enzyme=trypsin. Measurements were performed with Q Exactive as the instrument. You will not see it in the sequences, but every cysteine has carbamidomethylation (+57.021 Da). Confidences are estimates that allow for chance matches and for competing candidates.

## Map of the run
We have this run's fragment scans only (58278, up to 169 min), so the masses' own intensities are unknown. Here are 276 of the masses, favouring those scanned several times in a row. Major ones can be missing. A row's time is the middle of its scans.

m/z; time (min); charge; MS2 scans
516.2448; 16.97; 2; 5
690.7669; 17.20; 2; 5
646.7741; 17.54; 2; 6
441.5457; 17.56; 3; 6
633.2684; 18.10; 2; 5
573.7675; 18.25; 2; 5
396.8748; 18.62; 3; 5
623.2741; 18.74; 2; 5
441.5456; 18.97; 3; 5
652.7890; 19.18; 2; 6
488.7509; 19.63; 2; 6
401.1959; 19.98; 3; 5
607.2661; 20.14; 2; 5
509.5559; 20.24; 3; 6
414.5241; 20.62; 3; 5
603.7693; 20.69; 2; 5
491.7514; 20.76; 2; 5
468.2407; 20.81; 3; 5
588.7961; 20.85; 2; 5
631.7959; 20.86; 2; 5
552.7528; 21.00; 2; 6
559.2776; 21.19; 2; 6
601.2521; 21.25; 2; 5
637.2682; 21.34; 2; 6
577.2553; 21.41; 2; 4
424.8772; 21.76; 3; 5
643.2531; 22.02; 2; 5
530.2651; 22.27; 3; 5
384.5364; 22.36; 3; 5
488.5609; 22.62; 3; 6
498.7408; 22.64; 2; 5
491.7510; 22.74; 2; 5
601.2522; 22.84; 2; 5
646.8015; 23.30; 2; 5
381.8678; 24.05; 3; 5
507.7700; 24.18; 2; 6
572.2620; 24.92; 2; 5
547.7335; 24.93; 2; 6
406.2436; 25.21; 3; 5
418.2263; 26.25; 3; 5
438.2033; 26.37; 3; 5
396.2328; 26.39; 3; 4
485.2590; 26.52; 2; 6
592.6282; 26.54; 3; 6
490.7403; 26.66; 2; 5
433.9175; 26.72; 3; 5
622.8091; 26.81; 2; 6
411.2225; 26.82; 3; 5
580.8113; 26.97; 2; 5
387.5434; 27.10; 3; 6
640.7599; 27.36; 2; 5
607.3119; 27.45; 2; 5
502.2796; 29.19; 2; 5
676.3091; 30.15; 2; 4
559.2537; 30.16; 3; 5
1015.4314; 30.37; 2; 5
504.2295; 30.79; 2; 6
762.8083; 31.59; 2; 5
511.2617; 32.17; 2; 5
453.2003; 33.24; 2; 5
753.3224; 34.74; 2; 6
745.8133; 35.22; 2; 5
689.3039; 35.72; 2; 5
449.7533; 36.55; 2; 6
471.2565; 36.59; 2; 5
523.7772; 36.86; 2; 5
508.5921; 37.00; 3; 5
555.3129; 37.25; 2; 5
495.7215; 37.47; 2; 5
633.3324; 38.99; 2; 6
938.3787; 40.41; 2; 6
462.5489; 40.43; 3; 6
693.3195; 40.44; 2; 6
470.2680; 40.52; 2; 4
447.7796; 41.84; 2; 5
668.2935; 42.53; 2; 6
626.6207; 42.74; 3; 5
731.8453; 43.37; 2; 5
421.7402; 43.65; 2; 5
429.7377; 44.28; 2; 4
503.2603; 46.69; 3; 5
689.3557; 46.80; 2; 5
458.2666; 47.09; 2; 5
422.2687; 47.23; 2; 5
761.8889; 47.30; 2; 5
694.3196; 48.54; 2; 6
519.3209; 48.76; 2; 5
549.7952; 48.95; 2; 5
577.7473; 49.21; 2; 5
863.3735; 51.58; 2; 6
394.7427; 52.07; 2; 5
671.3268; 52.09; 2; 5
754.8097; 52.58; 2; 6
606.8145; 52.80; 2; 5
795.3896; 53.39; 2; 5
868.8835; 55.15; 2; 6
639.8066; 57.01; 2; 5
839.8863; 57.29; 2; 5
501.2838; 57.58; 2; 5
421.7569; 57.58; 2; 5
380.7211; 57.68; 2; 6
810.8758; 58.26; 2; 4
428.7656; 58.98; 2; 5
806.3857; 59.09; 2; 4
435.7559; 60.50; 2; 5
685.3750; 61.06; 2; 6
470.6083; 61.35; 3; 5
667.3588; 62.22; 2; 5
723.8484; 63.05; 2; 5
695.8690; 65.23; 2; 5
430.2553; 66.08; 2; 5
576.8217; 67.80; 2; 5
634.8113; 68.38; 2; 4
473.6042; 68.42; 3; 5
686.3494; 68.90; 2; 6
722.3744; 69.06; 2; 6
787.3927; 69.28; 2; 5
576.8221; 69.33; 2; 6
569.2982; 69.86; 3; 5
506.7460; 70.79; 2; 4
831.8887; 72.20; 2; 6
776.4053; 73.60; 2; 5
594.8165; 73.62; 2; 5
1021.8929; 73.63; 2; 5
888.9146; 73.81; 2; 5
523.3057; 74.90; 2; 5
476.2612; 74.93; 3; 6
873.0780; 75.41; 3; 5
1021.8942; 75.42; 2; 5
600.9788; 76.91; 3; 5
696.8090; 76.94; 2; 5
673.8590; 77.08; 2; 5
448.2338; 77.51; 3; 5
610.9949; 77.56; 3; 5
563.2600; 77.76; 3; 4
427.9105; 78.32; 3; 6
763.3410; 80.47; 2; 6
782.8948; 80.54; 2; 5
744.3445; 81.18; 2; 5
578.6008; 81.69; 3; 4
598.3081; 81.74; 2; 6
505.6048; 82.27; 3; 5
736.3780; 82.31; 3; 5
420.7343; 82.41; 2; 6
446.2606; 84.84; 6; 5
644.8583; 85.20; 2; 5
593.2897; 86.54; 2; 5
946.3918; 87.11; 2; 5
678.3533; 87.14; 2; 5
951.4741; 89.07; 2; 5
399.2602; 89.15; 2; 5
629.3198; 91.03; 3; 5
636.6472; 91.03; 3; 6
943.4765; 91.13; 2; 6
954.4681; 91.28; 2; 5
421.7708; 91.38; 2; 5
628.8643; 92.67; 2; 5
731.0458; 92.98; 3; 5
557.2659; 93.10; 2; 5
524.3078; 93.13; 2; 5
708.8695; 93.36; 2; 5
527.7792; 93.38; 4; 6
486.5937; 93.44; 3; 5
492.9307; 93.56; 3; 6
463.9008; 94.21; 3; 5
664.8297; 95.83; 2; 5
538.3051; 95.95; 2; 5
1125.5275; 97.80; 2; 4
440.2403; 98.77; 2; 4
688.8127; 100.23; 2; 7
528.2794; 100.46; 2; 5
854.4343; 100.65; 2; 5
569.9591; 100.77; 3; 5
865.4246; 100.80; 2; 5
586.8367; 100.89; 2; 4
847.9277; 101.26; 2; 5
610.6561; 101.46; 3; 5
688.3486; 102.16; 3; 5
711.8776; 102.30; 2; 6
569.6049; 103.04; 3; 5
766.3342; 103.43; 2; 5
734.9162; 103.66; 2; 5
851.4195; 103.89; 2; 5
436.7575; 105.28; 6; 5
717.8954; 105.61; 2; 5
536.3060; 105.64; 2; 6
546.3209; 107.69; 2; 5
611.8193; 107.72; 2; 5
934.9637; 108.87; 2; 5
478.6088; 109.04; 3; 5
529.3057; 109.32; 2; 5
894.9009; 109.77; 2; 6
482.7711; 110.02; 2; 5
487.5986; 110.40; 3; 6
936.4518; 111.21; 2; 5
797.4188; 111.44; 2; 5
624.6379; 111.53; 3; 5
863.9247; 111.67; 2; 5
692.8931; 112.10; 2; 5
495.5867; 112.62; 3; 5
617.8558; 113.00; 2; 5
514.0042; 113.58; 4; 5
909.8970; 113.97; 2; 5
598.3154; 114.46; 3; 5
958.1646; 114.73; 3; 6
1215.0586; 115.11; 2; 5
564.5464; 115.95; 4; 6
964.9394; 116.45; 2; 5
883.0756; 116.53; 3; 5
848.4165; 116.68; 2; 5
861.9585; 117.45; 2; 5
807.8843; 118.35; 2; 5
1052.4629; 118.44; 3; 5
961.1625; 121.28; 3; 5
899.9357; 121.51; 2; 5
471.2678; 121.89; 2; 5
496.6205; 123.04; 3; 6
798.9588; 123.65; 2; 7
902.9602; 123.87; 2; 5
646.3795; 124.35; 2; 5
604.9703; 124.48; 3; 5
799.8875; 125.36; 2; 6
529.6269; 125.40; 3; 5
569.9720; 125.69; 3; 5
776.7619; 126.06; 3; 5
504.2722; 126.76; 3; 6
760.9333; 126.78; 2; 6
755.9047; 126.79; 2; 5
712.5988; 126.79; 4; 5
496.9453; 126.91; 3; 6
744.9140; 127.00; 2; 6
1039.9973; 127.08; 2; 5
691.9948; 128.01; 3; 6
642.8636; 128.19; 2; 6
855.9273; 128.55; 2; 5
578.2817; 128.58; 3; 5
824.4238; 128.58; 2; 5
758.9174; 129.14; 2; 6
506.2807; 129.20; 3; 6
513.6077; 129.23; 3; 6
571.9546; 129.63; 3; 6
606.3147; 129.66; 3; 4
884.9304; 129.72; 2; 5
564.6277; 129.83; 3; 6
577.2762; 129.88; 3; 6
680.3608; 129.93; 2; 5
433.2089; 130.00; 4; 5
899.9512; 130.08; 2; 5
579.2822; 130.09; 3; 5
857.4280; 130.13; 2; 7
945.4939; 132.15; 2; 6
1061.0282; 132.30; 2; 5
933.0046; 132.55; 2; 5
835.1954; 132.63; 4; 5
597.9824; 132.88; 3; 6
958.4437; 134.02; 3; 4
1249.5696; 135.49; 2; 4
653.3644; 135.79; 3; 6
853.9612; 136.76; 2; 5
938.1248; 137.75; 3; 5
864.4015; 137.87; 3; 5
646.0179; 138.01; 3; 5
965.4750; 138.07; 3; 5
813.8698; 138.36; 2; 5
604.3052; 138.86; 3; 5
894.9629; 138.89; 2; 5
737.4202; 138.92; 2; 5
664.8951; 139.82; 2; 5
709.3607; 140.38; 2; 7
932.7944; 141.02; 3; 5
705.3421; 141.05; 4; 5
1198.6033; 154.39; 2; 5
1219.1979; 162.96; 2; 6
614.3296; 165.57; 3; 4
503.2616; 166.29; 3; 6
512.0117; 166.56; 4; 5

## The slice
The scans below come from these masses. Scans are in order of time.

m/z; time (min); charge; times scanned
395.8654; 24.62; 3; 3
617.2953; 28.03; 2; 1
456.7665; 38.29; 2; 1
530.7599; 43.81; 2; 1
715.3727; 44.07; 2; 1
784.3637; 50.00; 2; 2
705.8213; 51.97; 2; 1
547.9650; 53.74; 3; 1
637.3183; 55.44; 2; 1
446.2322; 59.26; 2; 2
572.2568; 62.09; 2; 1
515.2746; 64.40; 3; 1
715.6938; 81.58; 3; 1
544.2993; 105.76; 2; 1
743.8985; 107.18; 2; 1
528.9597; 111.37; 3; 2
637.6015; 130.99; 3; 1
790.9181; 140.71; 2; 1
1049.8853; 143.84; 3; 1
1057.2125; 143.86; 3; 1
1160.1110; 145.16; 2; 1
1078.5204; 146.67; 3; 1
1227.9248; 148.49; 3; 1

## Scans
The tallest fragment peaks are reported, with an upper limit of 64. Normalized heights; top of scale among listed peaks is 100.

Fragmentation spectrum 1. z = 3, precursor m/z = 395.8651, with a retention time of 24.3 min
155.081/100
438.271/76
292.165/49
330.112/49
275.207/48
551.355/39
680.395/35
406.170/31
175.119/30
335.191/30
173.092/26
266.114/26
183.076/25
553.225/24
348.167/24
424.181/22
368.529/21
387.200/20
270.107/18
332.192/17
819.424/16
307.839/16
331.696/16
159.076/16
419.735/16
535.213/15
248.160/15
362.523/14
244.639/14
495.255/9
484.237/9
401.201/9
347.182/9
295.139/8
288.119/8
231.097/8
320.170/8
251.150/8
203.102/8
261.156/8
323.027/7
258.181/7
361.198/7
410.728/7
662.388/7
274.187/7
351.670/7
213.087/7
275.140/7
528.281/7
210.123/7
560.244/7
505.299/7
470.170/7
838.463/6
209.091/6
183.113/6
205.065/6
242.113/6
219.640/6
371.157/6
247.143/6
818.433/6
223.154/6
Proposed sequence: none found

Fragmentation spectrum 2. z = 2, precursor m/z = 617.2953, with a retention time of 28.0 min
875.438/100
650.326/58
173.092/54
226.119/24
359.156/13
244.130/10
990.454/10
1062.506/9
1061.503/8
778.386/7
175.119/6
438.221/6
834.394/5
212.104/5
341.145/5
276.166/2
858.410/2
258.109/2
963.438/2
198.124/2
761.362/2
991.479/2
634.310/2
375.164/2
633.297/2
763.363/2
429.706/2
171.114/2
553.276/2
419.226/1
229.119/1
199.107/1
Proposed sequence: TAADPQPNYTR
Reliability: 99%
Next best: none
Annotated peaks: b2 173.092 | y1 175.119 | int. PN 212.104 | b3-H2O 226.119 | b3 244.130 | int. AAD 258.109 | y2 276.166 | b4-H2O 341.145 | b4 359.156 | int. PNY 375.164 | y7-NH3²⁺ 429.706 | y7²⁺ 438.221 | y4 553.276 | y5-NH3 633.297 | y5 650.326 | y6-NH3 761.362 | y6 778.386 | y7-NH3 858.410 | y7 875.438 | y9 1061.503 | y9 M+1 1062.506

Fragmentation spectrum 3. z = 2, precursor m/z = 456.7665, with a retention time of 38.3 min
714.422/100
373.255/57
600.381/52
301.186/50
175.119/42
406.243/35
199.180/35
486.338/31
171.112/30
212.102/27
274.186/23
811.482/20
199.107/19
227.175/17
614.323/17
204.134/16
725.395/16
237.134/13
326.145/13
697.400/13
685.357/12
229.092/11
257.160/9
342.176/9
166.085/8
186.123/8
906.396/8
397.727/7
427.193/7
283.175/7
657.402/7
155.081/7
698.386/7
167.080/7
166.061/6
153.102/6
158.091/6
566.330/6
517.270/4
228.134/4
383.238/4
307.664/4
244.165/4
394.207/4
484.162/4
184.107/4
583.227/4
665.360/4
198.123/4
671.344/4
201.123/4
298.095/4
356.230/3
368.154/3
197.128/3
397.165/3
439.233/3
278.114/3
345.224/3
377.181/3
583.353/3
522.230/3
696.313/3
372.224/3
Proposed sequence: TPNNIVVR
Reliability: 99%
Next best: none
Annotated peaks: y1-NH3 158.091 | a2 171.112 | y1 175.119 | int. PN-CO 184.107 | b2 199.107 | int. PN 212.102 | int. NI 228.134 | int. NN 229.092 | y2-NH3 257.160 | y2 274.186 | int. PNN 326.145 | int. NNI 342.176 | y3-NH3 356.230 | y3 373.255 | y7-NH3²⁺ 397.727 | y7²⁺ 406.243 | b4 427.193 | y4 486.338 | y5-NH3 583.353 | y5 600.381 | y6-NH3 697.400 | y6 714.422 | y7 811.482

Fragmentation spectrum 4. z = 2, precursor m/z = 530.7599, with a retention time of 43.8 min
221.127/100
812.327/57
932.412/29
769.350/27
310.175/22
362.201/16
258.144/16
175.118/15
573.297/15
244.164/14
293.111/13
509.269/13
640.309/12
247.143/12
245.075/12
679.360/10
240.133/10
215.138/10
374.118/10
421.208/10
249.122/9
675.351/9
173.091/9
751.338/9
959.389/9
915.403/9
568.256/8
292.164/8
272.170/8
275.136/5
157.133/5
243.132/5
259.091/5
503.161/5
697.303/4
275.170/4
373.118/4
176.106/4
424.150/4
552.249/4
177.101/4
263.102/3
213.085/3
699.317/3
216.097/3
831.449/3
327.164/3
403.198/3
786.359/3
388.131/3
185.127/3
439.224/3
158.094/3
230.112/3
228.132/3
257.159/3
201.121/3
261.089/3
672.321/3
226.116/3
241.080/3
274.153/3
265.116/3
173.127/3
Proposed sequence: none found

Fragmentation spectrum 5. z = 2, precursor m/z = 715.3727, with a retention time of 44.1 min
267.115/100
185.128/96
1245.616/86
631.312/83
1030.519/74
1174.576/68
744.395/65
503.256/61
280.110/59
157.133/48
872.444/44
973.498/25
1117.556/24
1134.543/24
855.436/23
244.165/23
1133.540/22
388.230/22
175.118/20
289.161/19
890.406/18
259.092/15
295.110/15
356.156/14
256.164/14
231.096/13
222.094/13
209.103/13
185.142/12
Proposed sequence: IAAGSGTQIQDVNR
Reliability: 99%
Next best: none
Annotated peaks: a2 157.133 | y1 175.118 | b2 185.128 | b3 256.164 | y2 289.161 | y3 388.230 | y4 503.256 | y5 631.312 | y6 744.395 | y7-NH3 855.436 | y7 872.444 | y8 973.498 | y9 1030.519 | y10 1117.556 | y11 1174.576 | y12 1245.616

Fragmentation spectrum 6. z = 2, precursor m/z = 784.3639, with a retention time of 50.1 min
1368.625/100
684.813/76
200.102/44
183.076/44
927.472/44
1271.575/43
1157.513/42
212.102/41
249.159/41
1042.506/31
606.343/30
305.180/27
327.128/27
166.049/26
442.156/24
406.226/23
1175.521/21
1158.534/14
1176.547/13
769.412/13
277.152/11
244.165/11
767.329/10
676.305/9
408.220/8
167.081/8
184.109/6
Proposed sequence: AQPNDDGTYSLTGTK
Reliability: 99%
Next best: none
Annotated peaks: b2-NH3 183.076 | int. PN-CO 184.109 | b2 200.102 | int. PN 212.102 | y3 305.180 | int. PND 327.128 | y4 406.226 | int. PNDD 442.156 | y6 606.343 | y13-NH3²⁺ 676.305 | y13²⁺ 684.813 | y7 769.412 | y9 927.472 | y10 1042.506 | y11 1157.513 | y12 1271.575 | y13 1368.625

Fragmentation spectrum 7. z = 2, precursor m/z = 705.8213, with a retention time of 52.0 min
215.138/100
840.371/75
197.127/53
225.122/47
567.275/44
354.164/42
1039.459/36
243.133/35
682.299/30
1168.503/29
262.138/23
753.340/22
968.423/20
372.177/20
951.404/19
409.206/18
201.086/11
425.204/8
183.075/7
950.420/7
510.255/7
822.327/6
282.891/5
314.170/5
Proposed sequence: ELEAQSADGTFDK
Reliability: 99%
Next best: none
Annotated peaks: int. EA-H2O 183.075 | int. EA 201.086 | a2 215.138 | b2-H2O 225.122 | b2 243.133 | y2 262.138 | int. LEA 314.170 | b3-H2O 354.164 | b3 372.177 | y3 409.206 | b4-H2O 425.204 | y4 510.255 | y5 567.275 | y6 682.299 | y7 753.340 | y8 840.371 | y9-H2O 950.420 | y9-NH3 951.404 | y9 968.423 | y10 1039.459 | y11 1168.503

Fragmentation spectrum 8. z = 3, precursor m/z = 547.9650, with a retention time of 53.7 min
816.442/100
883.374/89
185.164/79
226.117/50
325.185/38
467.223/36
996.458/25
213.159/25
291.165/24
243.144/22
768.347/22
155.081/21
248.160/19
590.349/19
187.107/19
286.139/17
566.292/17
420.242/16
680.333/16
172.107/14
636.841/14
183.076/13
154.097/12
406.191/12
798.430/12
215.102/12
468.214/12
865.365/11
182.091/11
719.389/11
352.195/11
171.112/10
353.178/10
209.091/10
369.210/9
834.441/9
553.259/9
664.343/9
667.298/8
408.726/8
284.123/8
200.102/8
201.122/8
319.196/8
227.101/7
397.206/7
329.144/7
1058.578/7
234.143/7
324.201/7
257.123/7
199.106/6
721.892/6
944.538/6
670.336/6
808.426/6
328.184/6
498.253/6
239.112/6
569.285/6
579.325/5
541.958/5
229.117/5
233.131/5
Proposed sequence: QAGIDVNKPEGITATK
Reliability: 99%
Next best: none
Annotated peaks: a2 172.107 | b2-H2O 182.091 | b2-NH3 183.076 | b2 200.102 | b3-H2O 239.112 | y2 248.160 | b3 257.123 | int. PEG 284.123 | int. GID 286.139 | y3 319.196 | int. IDV 328.184 | int. DVN 329.144 | b4-H2O 352.195 | b4-NH3 353.178 | int. PEGI 397.206 | y8²⁺ 408.726 | y4 420.242 | b5-H2O 467.223 | int. PEGIT 498.253 | parent-H2O³⁺ 541.958 | b6-H2O 566.292 | y11²⁺ 579.325 | y6 590.349 | y12²⁺ 636.841 | b7-H2O 680.333 | y7 719.389 | y14²⁺ 721.892 | y8-H2O 798.430 | b8-H2O 808.426 | y8 816.442 | y9 944.538 | y10 1058.578

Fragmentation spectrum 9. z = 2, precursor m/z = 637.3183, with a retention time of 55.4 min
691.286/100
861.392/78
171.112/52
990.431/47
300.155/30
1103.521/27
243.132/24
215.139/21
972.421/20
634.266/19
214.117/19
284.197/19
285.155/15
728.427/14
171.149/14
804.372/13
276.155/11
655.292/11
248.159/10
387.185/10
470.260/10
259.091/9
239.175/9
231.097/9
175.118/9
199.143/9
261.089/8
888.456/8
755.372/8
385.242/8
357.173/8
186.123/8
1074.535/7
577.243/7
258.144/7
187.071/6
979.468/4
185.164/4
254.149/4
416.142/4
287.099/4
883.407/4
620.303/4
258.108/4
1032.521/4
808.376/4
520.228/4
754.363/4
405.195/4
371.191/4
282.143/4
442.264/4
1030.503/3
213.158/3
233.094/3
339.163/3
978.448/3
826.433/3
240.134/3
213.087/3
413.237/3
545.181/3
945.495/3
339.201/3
Proposed sequence: AVIEGIGGGDEEK
Reliability: 99%
Next best: none
Annotated peaks: b2 171.112 | int. VI-CO 185.164 | int. EG 187.071 | int. VI 213.158 | int. IE-CO 215.139 | int. EE-CO 231.097 | int. IE 243.132 | y2-H2O 258.144 | int. EE 259.091 | y2 276.155 | int. IEG-H2O 282.143 | b3 284.197 | int. GIGG 285.155 | int. GGGD 287.099 | int. IEG 300.155 | int. EGIG 357.173 | a4 385.242 | y3-H2O 387.185 | y3 405.195 | b4 413.237 | a5 442.264 | b5 470.260 | y4 520.228 | y5 577.243 | y6 634.266 | y7 691.286 | y8 804.372 | y9 861.392 | y10-H2O 972.421 | y10 990.431 | y11 1103.521

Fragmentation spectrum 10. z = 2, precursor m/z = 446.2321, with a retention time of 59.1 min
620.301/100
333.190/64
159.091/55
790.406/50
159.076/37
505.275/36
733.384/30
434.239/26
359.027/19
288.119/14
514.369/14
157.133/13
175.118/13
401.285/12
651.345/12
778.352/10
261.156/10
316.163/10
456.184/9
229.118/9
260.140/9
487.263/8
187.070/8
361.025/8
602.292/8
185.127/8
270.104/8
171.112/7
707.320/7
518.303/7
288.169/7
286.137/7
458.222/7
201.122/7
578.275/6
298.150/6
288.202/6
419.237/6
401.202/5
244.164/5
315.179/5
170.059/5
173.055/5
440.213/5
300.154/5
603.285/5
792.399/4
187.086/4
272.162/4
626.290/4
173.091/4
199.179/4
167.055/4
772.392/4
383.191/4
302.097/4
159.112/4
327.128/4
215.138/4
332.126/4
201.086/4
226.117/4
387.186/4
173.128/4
Proposed sequence: unknown

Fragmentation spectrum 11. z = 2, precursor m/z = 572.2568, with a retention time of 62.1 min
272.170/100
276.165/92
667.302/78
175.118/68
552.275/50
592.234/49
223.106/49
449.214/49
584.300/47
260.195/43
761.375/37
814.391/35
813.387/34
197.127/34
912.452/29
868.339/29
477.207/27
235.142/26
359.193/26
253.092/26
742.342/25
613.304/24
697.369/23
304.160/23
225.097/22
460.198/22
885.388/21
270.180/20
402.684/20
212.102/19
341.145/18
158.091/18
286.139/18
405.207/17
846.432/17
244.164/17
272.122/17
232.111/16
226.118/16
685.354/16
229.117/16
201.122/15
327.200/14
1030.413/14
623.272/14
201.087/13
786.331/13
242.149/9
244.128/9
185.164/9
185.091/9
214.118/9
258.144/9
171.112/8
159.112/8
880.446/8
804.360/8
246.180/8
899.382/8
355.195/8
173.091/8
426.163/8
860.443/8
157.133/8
Proposed sequence: [Gln->pyro-Glu]-QIDHDFETR
Reliability: 99%
Next best: none
Annotated peaks: y1-NH3 158.091 | y1 175.118 | a2 197.127 | y2 276.165 | y6²⁺ 402.684 | y3 405.207 | b7-NH3²⁺ 426.163 | a4 449.214 | y7²⁺ 460.198 | b4 477.207 | y4 552.275 | b5 592.234 | y5 667.302 | y6 804.360 | b7 868.339

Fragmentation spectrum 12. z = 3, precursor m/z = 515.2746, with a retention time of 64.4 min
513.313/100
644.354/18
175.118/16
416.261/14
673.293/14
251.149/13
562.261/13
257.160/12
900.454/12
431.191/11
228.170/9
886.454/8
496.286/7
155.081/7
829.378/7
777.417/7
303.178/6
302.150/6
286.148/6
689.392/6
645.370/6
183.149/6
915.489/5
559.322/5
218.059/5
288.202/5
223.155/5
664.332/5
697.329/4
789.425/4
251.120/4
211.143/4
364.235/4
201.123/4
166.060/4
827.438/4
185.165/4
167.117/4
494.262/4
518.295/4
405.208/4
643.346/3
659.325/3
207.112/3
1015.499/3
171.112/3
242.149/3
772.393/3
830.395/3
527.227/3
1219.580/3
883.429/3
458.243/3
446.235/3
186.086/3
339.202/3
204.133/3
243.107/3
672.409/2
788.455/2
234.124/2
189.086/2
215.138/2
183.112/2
Proposed sequence: VKPGFEGGQMPLQR
Reliability: 99%
Next best: none
Annotated peaks: int. PG 155.081 | y1 175.118 | b4-NH3²⁺ 183.112 | int. GQ 186.086 | b2-NH3 211.143 | b2 228.170 | int. LQ 242.149 | int. GGQ 243.107 | y4²⁺ 257.160 | y2-NH3 286.148 | int. PGF 302.150 | y2 303.178 | int. PLQ 339.202 | b4-H2O 364.235 | y3 416.261 | int. PGFE 431.191 | y4-NH3 496.286 | y4 513.313 | y5 644.354 | b8 772.393 | b9-NH3 883.429 | y8 886.454 | b9 900.454 | y9 1015.499 | y11 1219.580

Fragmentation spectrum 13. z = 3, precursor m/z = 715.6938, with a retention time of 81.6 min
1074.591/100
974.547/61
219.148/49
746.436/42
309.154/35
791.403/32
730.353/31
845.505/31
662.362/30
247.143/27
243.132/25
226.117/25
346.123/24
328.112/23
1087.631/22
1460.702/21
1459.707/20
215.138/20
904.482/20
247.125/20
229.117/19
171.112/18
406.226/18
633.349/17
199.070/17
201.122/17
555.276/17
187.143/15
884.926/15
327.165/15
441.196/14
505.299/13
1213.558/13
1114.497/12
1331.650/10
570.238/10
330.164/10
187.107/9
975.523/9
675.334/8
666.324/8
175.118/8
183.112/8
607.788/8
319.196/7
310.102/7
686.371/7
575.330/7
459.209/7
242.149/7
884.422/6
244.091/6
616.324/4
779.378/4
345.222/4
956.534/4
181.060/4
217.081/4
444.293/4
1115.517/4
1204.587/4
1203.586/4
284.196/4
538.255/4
Proposed sequence: VFVGPEHTHQAQQPQTLDL
Reliability: 90%
Next best: none
Annotated peaks: a2 219.148 | y2-H2O 229.117 | y2 247.125 | b2 247.143 | int. PQT-H2O 309.154 | int. PQT 327.165 | int. TLD 330.164 | int. PQTLD 555.276 | b12²⁺ 666.324 | y6 686.371 | b13²⁺ 730.353 | b16-H2O²⁺ 884.422 | b16-NH3²⁺ 884.926 | b10-NH3 1115.517 | b11 1203.586 | b11 M+1 1204.587 | b12 1331.650 | b13 1459.707 | b13 M+1 1460.702

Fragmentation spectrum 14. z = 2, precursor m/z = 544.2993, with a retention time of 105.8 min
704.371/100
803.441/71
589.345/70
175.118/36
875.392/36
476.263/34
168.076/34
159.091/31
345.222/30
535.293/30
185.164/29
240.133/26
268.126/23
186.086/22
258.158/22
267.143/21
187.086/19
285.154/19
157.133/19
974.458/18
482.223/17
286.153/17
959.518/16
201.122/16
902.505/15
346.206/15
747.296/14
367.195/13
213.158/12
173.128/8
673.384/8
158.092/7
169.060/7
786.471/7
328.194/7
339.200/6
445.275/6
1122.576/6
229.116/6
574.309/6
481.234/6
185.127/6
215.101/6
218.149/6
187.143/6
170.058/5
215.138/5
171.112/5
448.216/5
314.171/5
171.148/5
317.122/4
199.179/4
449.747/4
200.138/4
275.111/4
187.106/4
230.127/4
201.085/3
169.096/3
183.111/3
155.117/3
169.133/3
Proposed sequence: QGVVDLMGLR
Reliability: 99%
Next best: none
Annotated peaks: a2 158.092 | b2-H2O 168.076 | b2-NH3 169.060 | int. GL 171.112 | y1 175.118 | b2 186.086 | int. VD-CO 187.106 | int. DL-CO 201.122 | int. VD 215.101 | int. DL 229.116 | b3-H2O 267.143 | b3-NH3 268.126 | b3 285.154 | int. VVD 314.171 | y3-NH3 328.194 | y3 345.222 | b4-NH3 367.195 | y4 476.263 | b5-H2O 481.234 | b5-NH3 482.223 | parent-H2O²⁺ 535.293 | y5 589.345 | y6 704.371 | y7 803.441 | y8 902.505 | y9 959.518

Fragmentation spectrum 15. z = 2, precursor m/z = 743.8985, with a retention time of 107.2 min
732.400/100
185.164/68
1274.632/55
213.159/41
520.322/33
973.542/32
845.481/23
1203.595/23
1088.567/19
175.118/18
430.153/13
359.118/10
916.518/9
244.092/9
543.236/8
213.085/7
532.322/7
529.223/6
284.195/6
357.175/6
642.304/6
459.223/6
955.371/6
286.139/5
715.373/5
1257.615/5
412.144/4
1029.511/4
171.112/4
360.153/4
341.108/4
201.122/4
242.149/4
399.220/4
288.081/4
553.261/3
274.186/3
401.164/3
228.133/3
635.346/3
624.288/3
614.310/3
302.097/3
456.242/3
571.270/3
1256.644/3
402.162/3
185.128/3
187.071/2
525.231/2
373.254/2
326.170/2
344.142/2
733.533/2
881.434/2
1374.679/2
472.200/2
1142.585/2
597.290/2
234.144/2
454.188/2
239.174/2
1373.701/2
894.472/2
Proposed sequence: IVADDGAIPDFVVR
Reliability: 99%
Next best: none
Annotated peaks: int. VA 171.112 | y1 175.118 | int. AI 185.128 | a2 185.164 | int. AD 187.071 | int. PD 213.085 | b2 213.159 | int. GAI 242.149 | int. DGA 244.092 | y2 274.186 | b3 284.195 | int. VAD 286.139 | int. DDG 288.081 | int. ADD 302.097 | int. IPD 326.170 | int. DGAI 357.175 | int. ADDG 359.118 | int. PDF 360.153 | y3 373.254 | b4 399.220 | int. VADD 401.164 | int. PDFV 459.223 | y4 520.322 | b6-H2O 553.261 | b6 571.270 | a7 614.310 | y5 635.346 | b7 642.304 | y6-NH3 715.373 | y6 732.400 | y7 845.481 | y8 916.518 | y9 973.542 | y10 1088.567 | y11 1203.595 | y12-NH3 1257.615 | y12 1274.632 | y13 1373.701

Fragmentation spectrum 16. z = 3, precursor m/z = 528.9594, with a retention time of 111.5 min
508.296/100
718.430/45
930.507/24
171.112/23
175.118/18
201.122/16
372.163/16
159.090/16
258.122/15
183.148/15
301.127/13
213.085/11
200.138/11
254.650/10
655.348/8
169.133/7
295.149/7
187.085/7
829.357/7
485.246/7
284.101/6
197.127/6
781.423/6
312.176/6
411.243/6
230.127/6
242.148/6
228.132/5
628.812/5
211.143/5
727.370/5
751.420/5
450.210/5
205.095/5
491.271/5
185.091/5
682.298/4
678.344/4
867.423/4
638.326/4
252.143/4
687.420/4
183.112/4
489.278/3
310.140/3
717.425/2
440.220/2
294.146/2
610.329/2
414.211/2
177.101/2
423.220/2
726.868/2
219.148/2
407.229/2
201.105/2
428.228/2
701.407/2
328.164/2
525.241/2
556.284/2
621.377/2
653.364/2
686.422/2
Proposed sequence: AVAWNLPDPIPVHR
Reliability: 99%
Next best: none
Annotated peaks: imm(W) 159.090 | int. PV-CO 169.133 | b2 171.112 | y1 175.118 | int. LP-CO 183.148 | int. PD-CO 185.091 | int. PV 197.127 | int. NL-CO 200.138 | int. LP 211.143 | int. PD 213.085 | int. NL 228.132 | int. AW-CO 230.127 | b3 242.148 | y4²⁺ 254.650 | int. AW 258.122 | y2-NH3 295.149 | int. WN 301.127 | int. PDP 310.140 | y2 312.176 | int. AWN 372.163 | y3 411.243 | int. WNL 414.211 | int. LPDP 423.220 | b4 428.228 | int. AWNL 485.246 | y4-NH3 491.271 | y4 508.296 | b5-NH3 525.241 | y5 621.377 | b6-NH3 638.326 | b6 655.348 | y6-NH3 701.407 | y6 718.430 | b8 867.423 | y8 930.507

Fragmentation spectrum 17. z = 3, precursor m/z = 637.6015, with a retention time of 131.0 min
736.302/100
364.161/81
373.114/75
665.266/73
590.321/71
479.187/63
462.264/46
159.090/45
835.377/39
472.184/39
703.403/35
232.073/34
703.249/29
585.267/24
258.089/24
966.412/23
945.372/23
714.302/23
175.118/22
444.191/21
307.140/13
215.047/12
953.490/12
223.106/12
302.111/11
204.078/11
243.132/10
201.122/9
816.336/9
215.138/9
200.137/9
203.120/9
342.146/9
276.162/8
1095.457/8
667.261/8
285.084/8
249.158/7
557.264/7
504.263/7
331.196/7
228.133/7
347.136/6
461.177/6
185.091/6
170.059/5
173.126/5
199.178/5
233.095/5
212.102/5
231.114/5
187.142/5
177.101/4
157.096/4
Proposed sequence: ACPCDVLEMVAWDGCK
Reliability: 99%
Next best: none
Annotated peaks: imm(W) 159.090 | int. MV-CO 203.120 | a2 204.078 | int. LE-CO 215.138 | int. MV 231.114 | b2 232.073 | int. LE 243.132 | int. CP 258.089 | int. WD 302.111 | y2 307.140 | y3-NH3 347.136 | y3 364.161 | int. PCD 373.114 | y4-H2O 461.177 | int. PCDV 472.184 | y4 479.187 | int. PCDVL 585.267 | y5 665.266 | b6 703.249 | int. PCDVLE 714.302 | y6 736.302 | b7 816.336 | y7 835.377 | b8 945.372 | y8 966.412 | y9 1095.457

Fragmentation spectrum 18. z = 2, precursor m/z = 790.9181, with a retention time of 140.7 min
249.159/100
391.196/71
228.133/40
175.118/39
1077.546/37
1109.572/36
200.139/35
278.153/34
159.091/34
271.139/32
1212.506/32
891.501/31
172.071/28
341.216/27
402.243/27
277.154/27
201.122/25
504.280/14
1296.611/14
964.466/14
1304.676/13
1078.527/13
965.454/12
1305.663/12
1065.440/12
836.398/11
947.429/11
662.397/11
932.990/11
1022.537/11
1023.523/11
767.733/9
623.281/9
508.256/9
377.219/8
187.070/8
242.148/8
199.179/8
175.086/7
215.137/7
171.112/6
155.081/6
Proposed sequence: YINLLQNVDMVMK
Reliability: 90%
Next best: none
Annotated peaks: a2 249.159 | b2 277.154 | y2 278.153 | int. INL 341.216 | y3 377.219 | b3 391.196 | b4 504.280 | y4 508.256 | y5 623.281 | y7 836.398 | y8-NH3 947.429 | y8 964.466 | y9 1077.546 | y11 1304.676

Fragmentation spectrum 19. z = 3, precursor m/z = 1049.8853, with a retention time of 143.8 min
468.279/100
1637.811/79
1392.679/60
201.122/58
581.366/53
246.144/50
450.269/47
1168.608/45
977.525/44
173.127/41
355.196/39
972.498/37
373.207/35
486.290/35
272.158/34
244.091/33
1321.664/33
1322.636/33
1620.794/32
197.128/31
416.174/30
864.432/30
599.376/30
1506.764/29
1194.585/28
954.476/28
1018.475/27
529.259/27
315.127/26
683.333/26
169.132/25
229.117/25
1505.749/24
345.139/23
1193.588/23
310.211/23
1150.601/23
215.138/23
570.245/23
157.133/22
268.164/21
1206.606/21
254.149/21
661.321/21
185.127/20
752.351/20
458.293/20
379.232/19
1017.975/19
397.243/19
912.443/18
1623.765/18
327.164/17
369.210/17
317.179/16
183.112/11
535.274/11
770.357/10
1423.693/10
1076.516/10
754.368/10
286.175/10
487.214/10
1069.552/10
Proposed sequence: TVATLLGGGSDPVISAAPTGAWTHLITDQALN
Reliability: 90%
Next best: none
Annotated peaks: int. AL-CO 157.133 | int. PV-CO 169.132 | a2 173.127 | b2-H2O 183.112 | int. AL 185.127 | int. PV 197.128 | b2 201.122 | int. TL 215.138 | y2-NH3 229.117 | int. DQ 244.091 | y2 246.144 | b3-H2O 254.149 | int. ATL-H2O 268.164 | b3 272.158 | int. ATL 286.175 | int. PVI 310.211 | int. DQA 315.127 | y3 317.179 | int. SAAP 327.164 | int. TDQ 345.139 | b4-H2O 355.196 | b4 373.207 | int. PVIS 397.243 | int. TDQA 416.174 | a5 458.293 | b5-H2O 468.279 | b5 486.290 | b6-H2O 581.366 | b6 599.376 | y6 661.321 | y12-NH3²⁺ 683.333 | b11-H2O 954.476 | b11 972.498 | b12 1069.552 | b13-H2O 1150.601 | b13 1168.608 | y15-NH3 1620.794 | y15 1637.811

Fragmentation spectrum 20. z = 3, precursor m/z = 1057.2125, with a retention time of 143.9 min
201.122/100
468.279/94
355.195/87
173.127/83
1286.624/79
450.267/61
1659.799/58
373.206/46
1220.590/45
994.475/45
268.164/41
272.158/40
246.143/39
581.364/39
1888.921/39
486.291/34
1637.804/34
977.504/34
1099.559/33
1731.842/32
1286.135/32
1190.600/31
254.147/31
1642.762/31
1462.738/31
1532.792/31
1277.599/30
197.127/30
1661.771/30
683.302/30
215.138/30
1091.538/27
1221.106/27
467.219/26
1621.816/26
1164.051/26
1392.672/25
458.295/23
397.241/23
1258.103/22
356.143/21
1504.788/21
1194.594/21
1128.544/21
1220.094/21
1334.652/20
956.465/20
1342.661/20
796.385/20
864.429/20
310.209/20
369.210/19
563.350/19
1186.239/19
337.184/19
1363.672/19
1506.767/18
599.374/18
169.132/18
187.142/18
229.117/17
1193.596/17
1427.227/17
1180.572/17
Proposed sequence: TVATLLGGGSDPVISAAPTGAWTHLITDQALN with a sodium ion in place of a proton (+21.982 Da); the site is not settled
Reliability: 40%
Next best: none
Annotated peaks: int. PV-CO 169.132 | a2 173.127 | int. TL-CO 187.142 | int. PV 197.127 | b2 201.122 | int. TL 215.138 | y2-NH3 229.117 | y2 246.143 | b3-H2O 254.147 | b3 272.158 | int. PVI 310.209 | b4-H2O 355.195 | b4 373.206 | int. PVIS 397.241 | a5 458.295 | b5-H2O 468.279 | b5 486.291 | b6-H2O 581.364 | b6 599.374 | y6 683.302 | y7 796.385 | y21²⁺ 1099.559 | y24-H2O²⁺ 1220.094 | y24-NH3²⁺ 1220.590 | y26-NH3²⁺ 1277.599 | y26²⁺ 1286.135 | y27²⁺ 1342.661 | b29²⁺ 1427.227 | b30²⁺ 1462.738 | y15-NH3 1642.762 | y15 1659.799 | y18 1888.921

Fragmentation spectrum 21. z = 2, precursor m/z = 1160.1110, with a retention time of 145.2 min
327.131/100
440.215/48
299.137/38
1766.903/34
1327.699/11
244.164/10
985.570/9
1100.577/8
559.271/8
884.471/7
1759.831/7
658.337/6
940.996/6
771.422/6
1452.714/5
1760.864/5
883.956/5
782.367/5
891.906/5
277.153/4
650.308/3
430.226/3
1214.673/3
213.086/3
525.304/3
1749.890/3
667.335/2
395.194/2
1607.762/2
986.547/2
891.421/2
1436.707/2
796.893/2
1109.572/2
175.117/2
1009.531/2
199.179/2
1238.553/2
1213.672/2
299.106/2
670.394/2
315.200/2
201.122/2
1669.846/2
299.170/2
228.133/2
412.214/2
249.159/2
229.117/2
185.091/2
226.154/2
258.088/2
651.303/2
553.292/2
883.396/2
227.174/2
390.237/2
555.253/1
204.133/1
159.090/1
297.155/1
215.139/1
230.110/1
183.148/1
Proposed sequence: YYLLPDNLNLDTLLVEDAPK
Reliability: 99%
Next best: none
Annotated peaks: int. PD-CO 185.091 | int. LL-CO 199.179 | int. LD-CO 201.122 | int. PD 213.086 | int. TL 215.139 | y2-H2O 226.154 | int. LL 227.174 | int. NL 228.133 | int. LD 229.117 | y2 244.164 | int. YL-CO 249.159 | int. YL 277.153 | a2 299.137 | y3 315.200 | b2 327.131 | int. YLL 390.237 | y4-H2O 412.214 | y4 430.226 | b3 440.215 | a4 525.304 | b4 553.292 | y5 559.271 | y6 658.337 | int. PDNLNL 667.335 | y7 771.422 | y16²⁺ 883.956 | y10 1100.577 | y12 1327.699 | y15 1669.846 | y16-NH3 1749.890 | y16 1766.903

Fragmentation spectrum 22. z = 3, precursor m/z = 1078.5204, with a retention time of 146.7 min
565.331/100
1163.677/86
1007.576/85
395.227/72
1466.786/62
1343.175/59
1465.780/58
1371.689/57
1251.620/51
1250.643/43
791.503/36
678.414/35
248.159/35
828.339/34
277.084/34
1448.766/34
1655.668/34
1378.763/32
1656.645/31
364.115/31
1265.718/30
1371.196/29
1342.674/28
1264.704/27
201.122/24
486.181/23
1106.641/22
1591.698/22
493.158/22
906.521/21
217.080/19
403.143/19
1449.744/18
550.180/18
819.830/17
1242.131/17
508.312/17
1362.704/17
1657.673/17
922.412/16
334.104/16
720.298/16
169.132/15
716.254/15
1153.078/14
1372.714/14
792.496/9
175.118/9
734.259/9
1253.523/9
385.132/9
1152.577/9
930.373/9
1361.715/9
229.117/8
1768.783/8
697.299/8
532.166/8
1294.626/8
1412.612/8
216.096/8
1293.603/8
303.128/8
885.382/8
Proposed sequence: TDM[Oxidation]EGPSPVTSLSAEDISNTGVTDLIGLFTK with a sodium ion in place of a proton (+21.982 Da) (unlocalised)
Reliability: 90%
Next best: none
Annotated peaks: int. VT 201.122 | int. NT 216.096 | b2 217.080 | int. DI 229.117 | y2 248.159 | int. M[Oxidation]E 277.084 | int. SNT 303.128 | int. M[Oxidation]EG 334.104 | b3 364.115 | y3 395.227 | b5-CH4SO 486.181 | b4 493.158 | y4 508.312 | b5-H2O 532.166 | b5 550.180 | y5 565.331 | y6 678.414 | b7-H2O 716.254 | b7 734.259 | y7 791.503 | y8 906.521 | b9 930.373 | y9 1007.576 | y10 1106.641 | y22²⁺ 1152.577 | y22²⁺ M+1 1153.078 | y11 1163.677 | y24-NH3²⁺ 1242.131 | y24²⁺ 1250.643 | y12 1264.704 | y12 M+1 1265.718 | y26²⁺ 1342.674 | y26²⁺ M+1 1343.175 | y13-NH3 1361.715 | y27²⁺ 1371.196 | y27²⁺ M+1 1371.689 | y13 1378.763 | y14-NH3 1448.766 | y14 1465.780 | y14 M+1 1466.786 | b16 1655.668

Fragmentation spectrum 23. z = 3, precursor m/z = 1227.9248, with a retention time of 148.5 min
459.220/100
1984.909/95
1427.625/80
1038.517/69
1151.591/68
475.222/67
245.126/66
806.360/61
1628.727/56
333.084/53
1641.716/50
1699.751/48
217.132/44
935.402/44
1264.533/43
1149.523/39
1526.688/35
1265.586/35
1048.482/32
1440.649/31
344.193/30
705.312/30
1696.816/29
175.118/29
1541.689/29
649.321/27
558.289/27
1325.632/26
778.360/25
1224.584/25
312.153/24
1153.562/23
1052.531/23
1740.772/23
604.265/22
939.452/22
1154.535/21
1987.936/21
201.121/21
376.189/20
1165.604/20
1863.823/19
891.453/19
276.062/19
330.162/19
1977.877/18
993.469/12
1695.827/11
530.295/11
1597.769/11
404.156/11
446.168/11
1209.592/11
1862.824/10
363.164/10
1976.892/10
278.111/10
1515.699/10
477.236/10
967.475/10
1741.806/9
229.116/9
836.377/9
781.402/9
Proposed sequence: VPLDNLEWALICDGVPFVDVYDTLETTEGQDR at M+2
Reliability: 99%
Next best: none
Annotated peaks: y1 175.118 | int. LD-CO 201.121 | int. PF-CO 217.132 | int. LD 229.116 | int. PF 245.126 | int. CD 276.062 | int. DTL-H2O 312.153 | int. DTL 330.162 | int. CDG 333.084 | int. VPF 344.193 | int. ICDG 446.168 | int. PFVD 459.220 | y4 475.222 | int. PFVDV 558.289 | y5 604.265 | y6 705.312 | b7 781.402 | y7 806.360 | y8 935.402 | b8 967.475 | b9 1038.517 | y9 1048.482 | y10 1149.523 | b10 1151.591 | y11 1264.533 | y12 1427.625 | y13 1526.688 | y14 1641.716 | b15 1695.827 | b15 M+1 1696.816 | y15 1740.772 | y17 1984.909

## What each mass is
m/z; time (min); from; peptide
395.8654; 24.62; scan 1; unknown
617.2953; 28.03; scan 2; TAADPQPNYTR
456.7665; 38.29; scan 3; TPNNIVVR
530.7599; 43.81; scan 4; unknown
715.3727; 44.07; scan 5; IAAGSGTQIQDVNR
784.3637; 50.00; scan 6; AQPNDDGTYSLTGTK
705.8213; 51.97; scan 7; ELEAQSADGTFDK
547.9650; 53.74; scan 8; QAGIDVNKPEGITATK
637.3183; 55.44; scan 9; AVIEGIGGGDEEK
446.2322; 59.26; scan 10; unknown
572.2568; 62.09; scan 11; [Gln->pyro-Glu]-QIDHDFETR
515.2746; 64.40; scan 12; VKPGFEGGQMPLQR
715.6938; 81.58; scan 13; VFVGPEHTHQAQQPQTLDL
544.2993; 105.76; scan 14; QGVVDLMGLR
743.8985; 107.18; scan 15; IVADDGAIPDFVVR
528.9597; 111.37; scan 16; AVAWNLPDPIPVHR
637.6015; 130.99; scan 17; ACPCDVLEMVAWDGCK
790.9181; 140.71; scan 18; YINLLQNVDMVMK
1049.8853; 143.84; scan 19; TVATLLGGGSDPVISAAPTGAWTHLITDQALN
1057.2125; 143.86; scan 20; TVATLLGGGSDPVISAAPTGAWTHLITDQALN with a sodium ion in place of a proton (+21.982 Da); the site is not settled (only a guess)
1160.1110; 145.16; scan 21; YYLLPDNLNLDTLLVEDAPK
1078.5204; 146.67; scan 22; TDM[Oxidation]EGPSPVTSLSAEDISNTGVTDLIGLFTK, carrying a sodium ion in place of a proton (+21.982 Da) at an undetermined site
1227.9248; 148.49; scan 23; VPLDNLEWALICDGVPFVDVYDTLETTEGQDR at M+2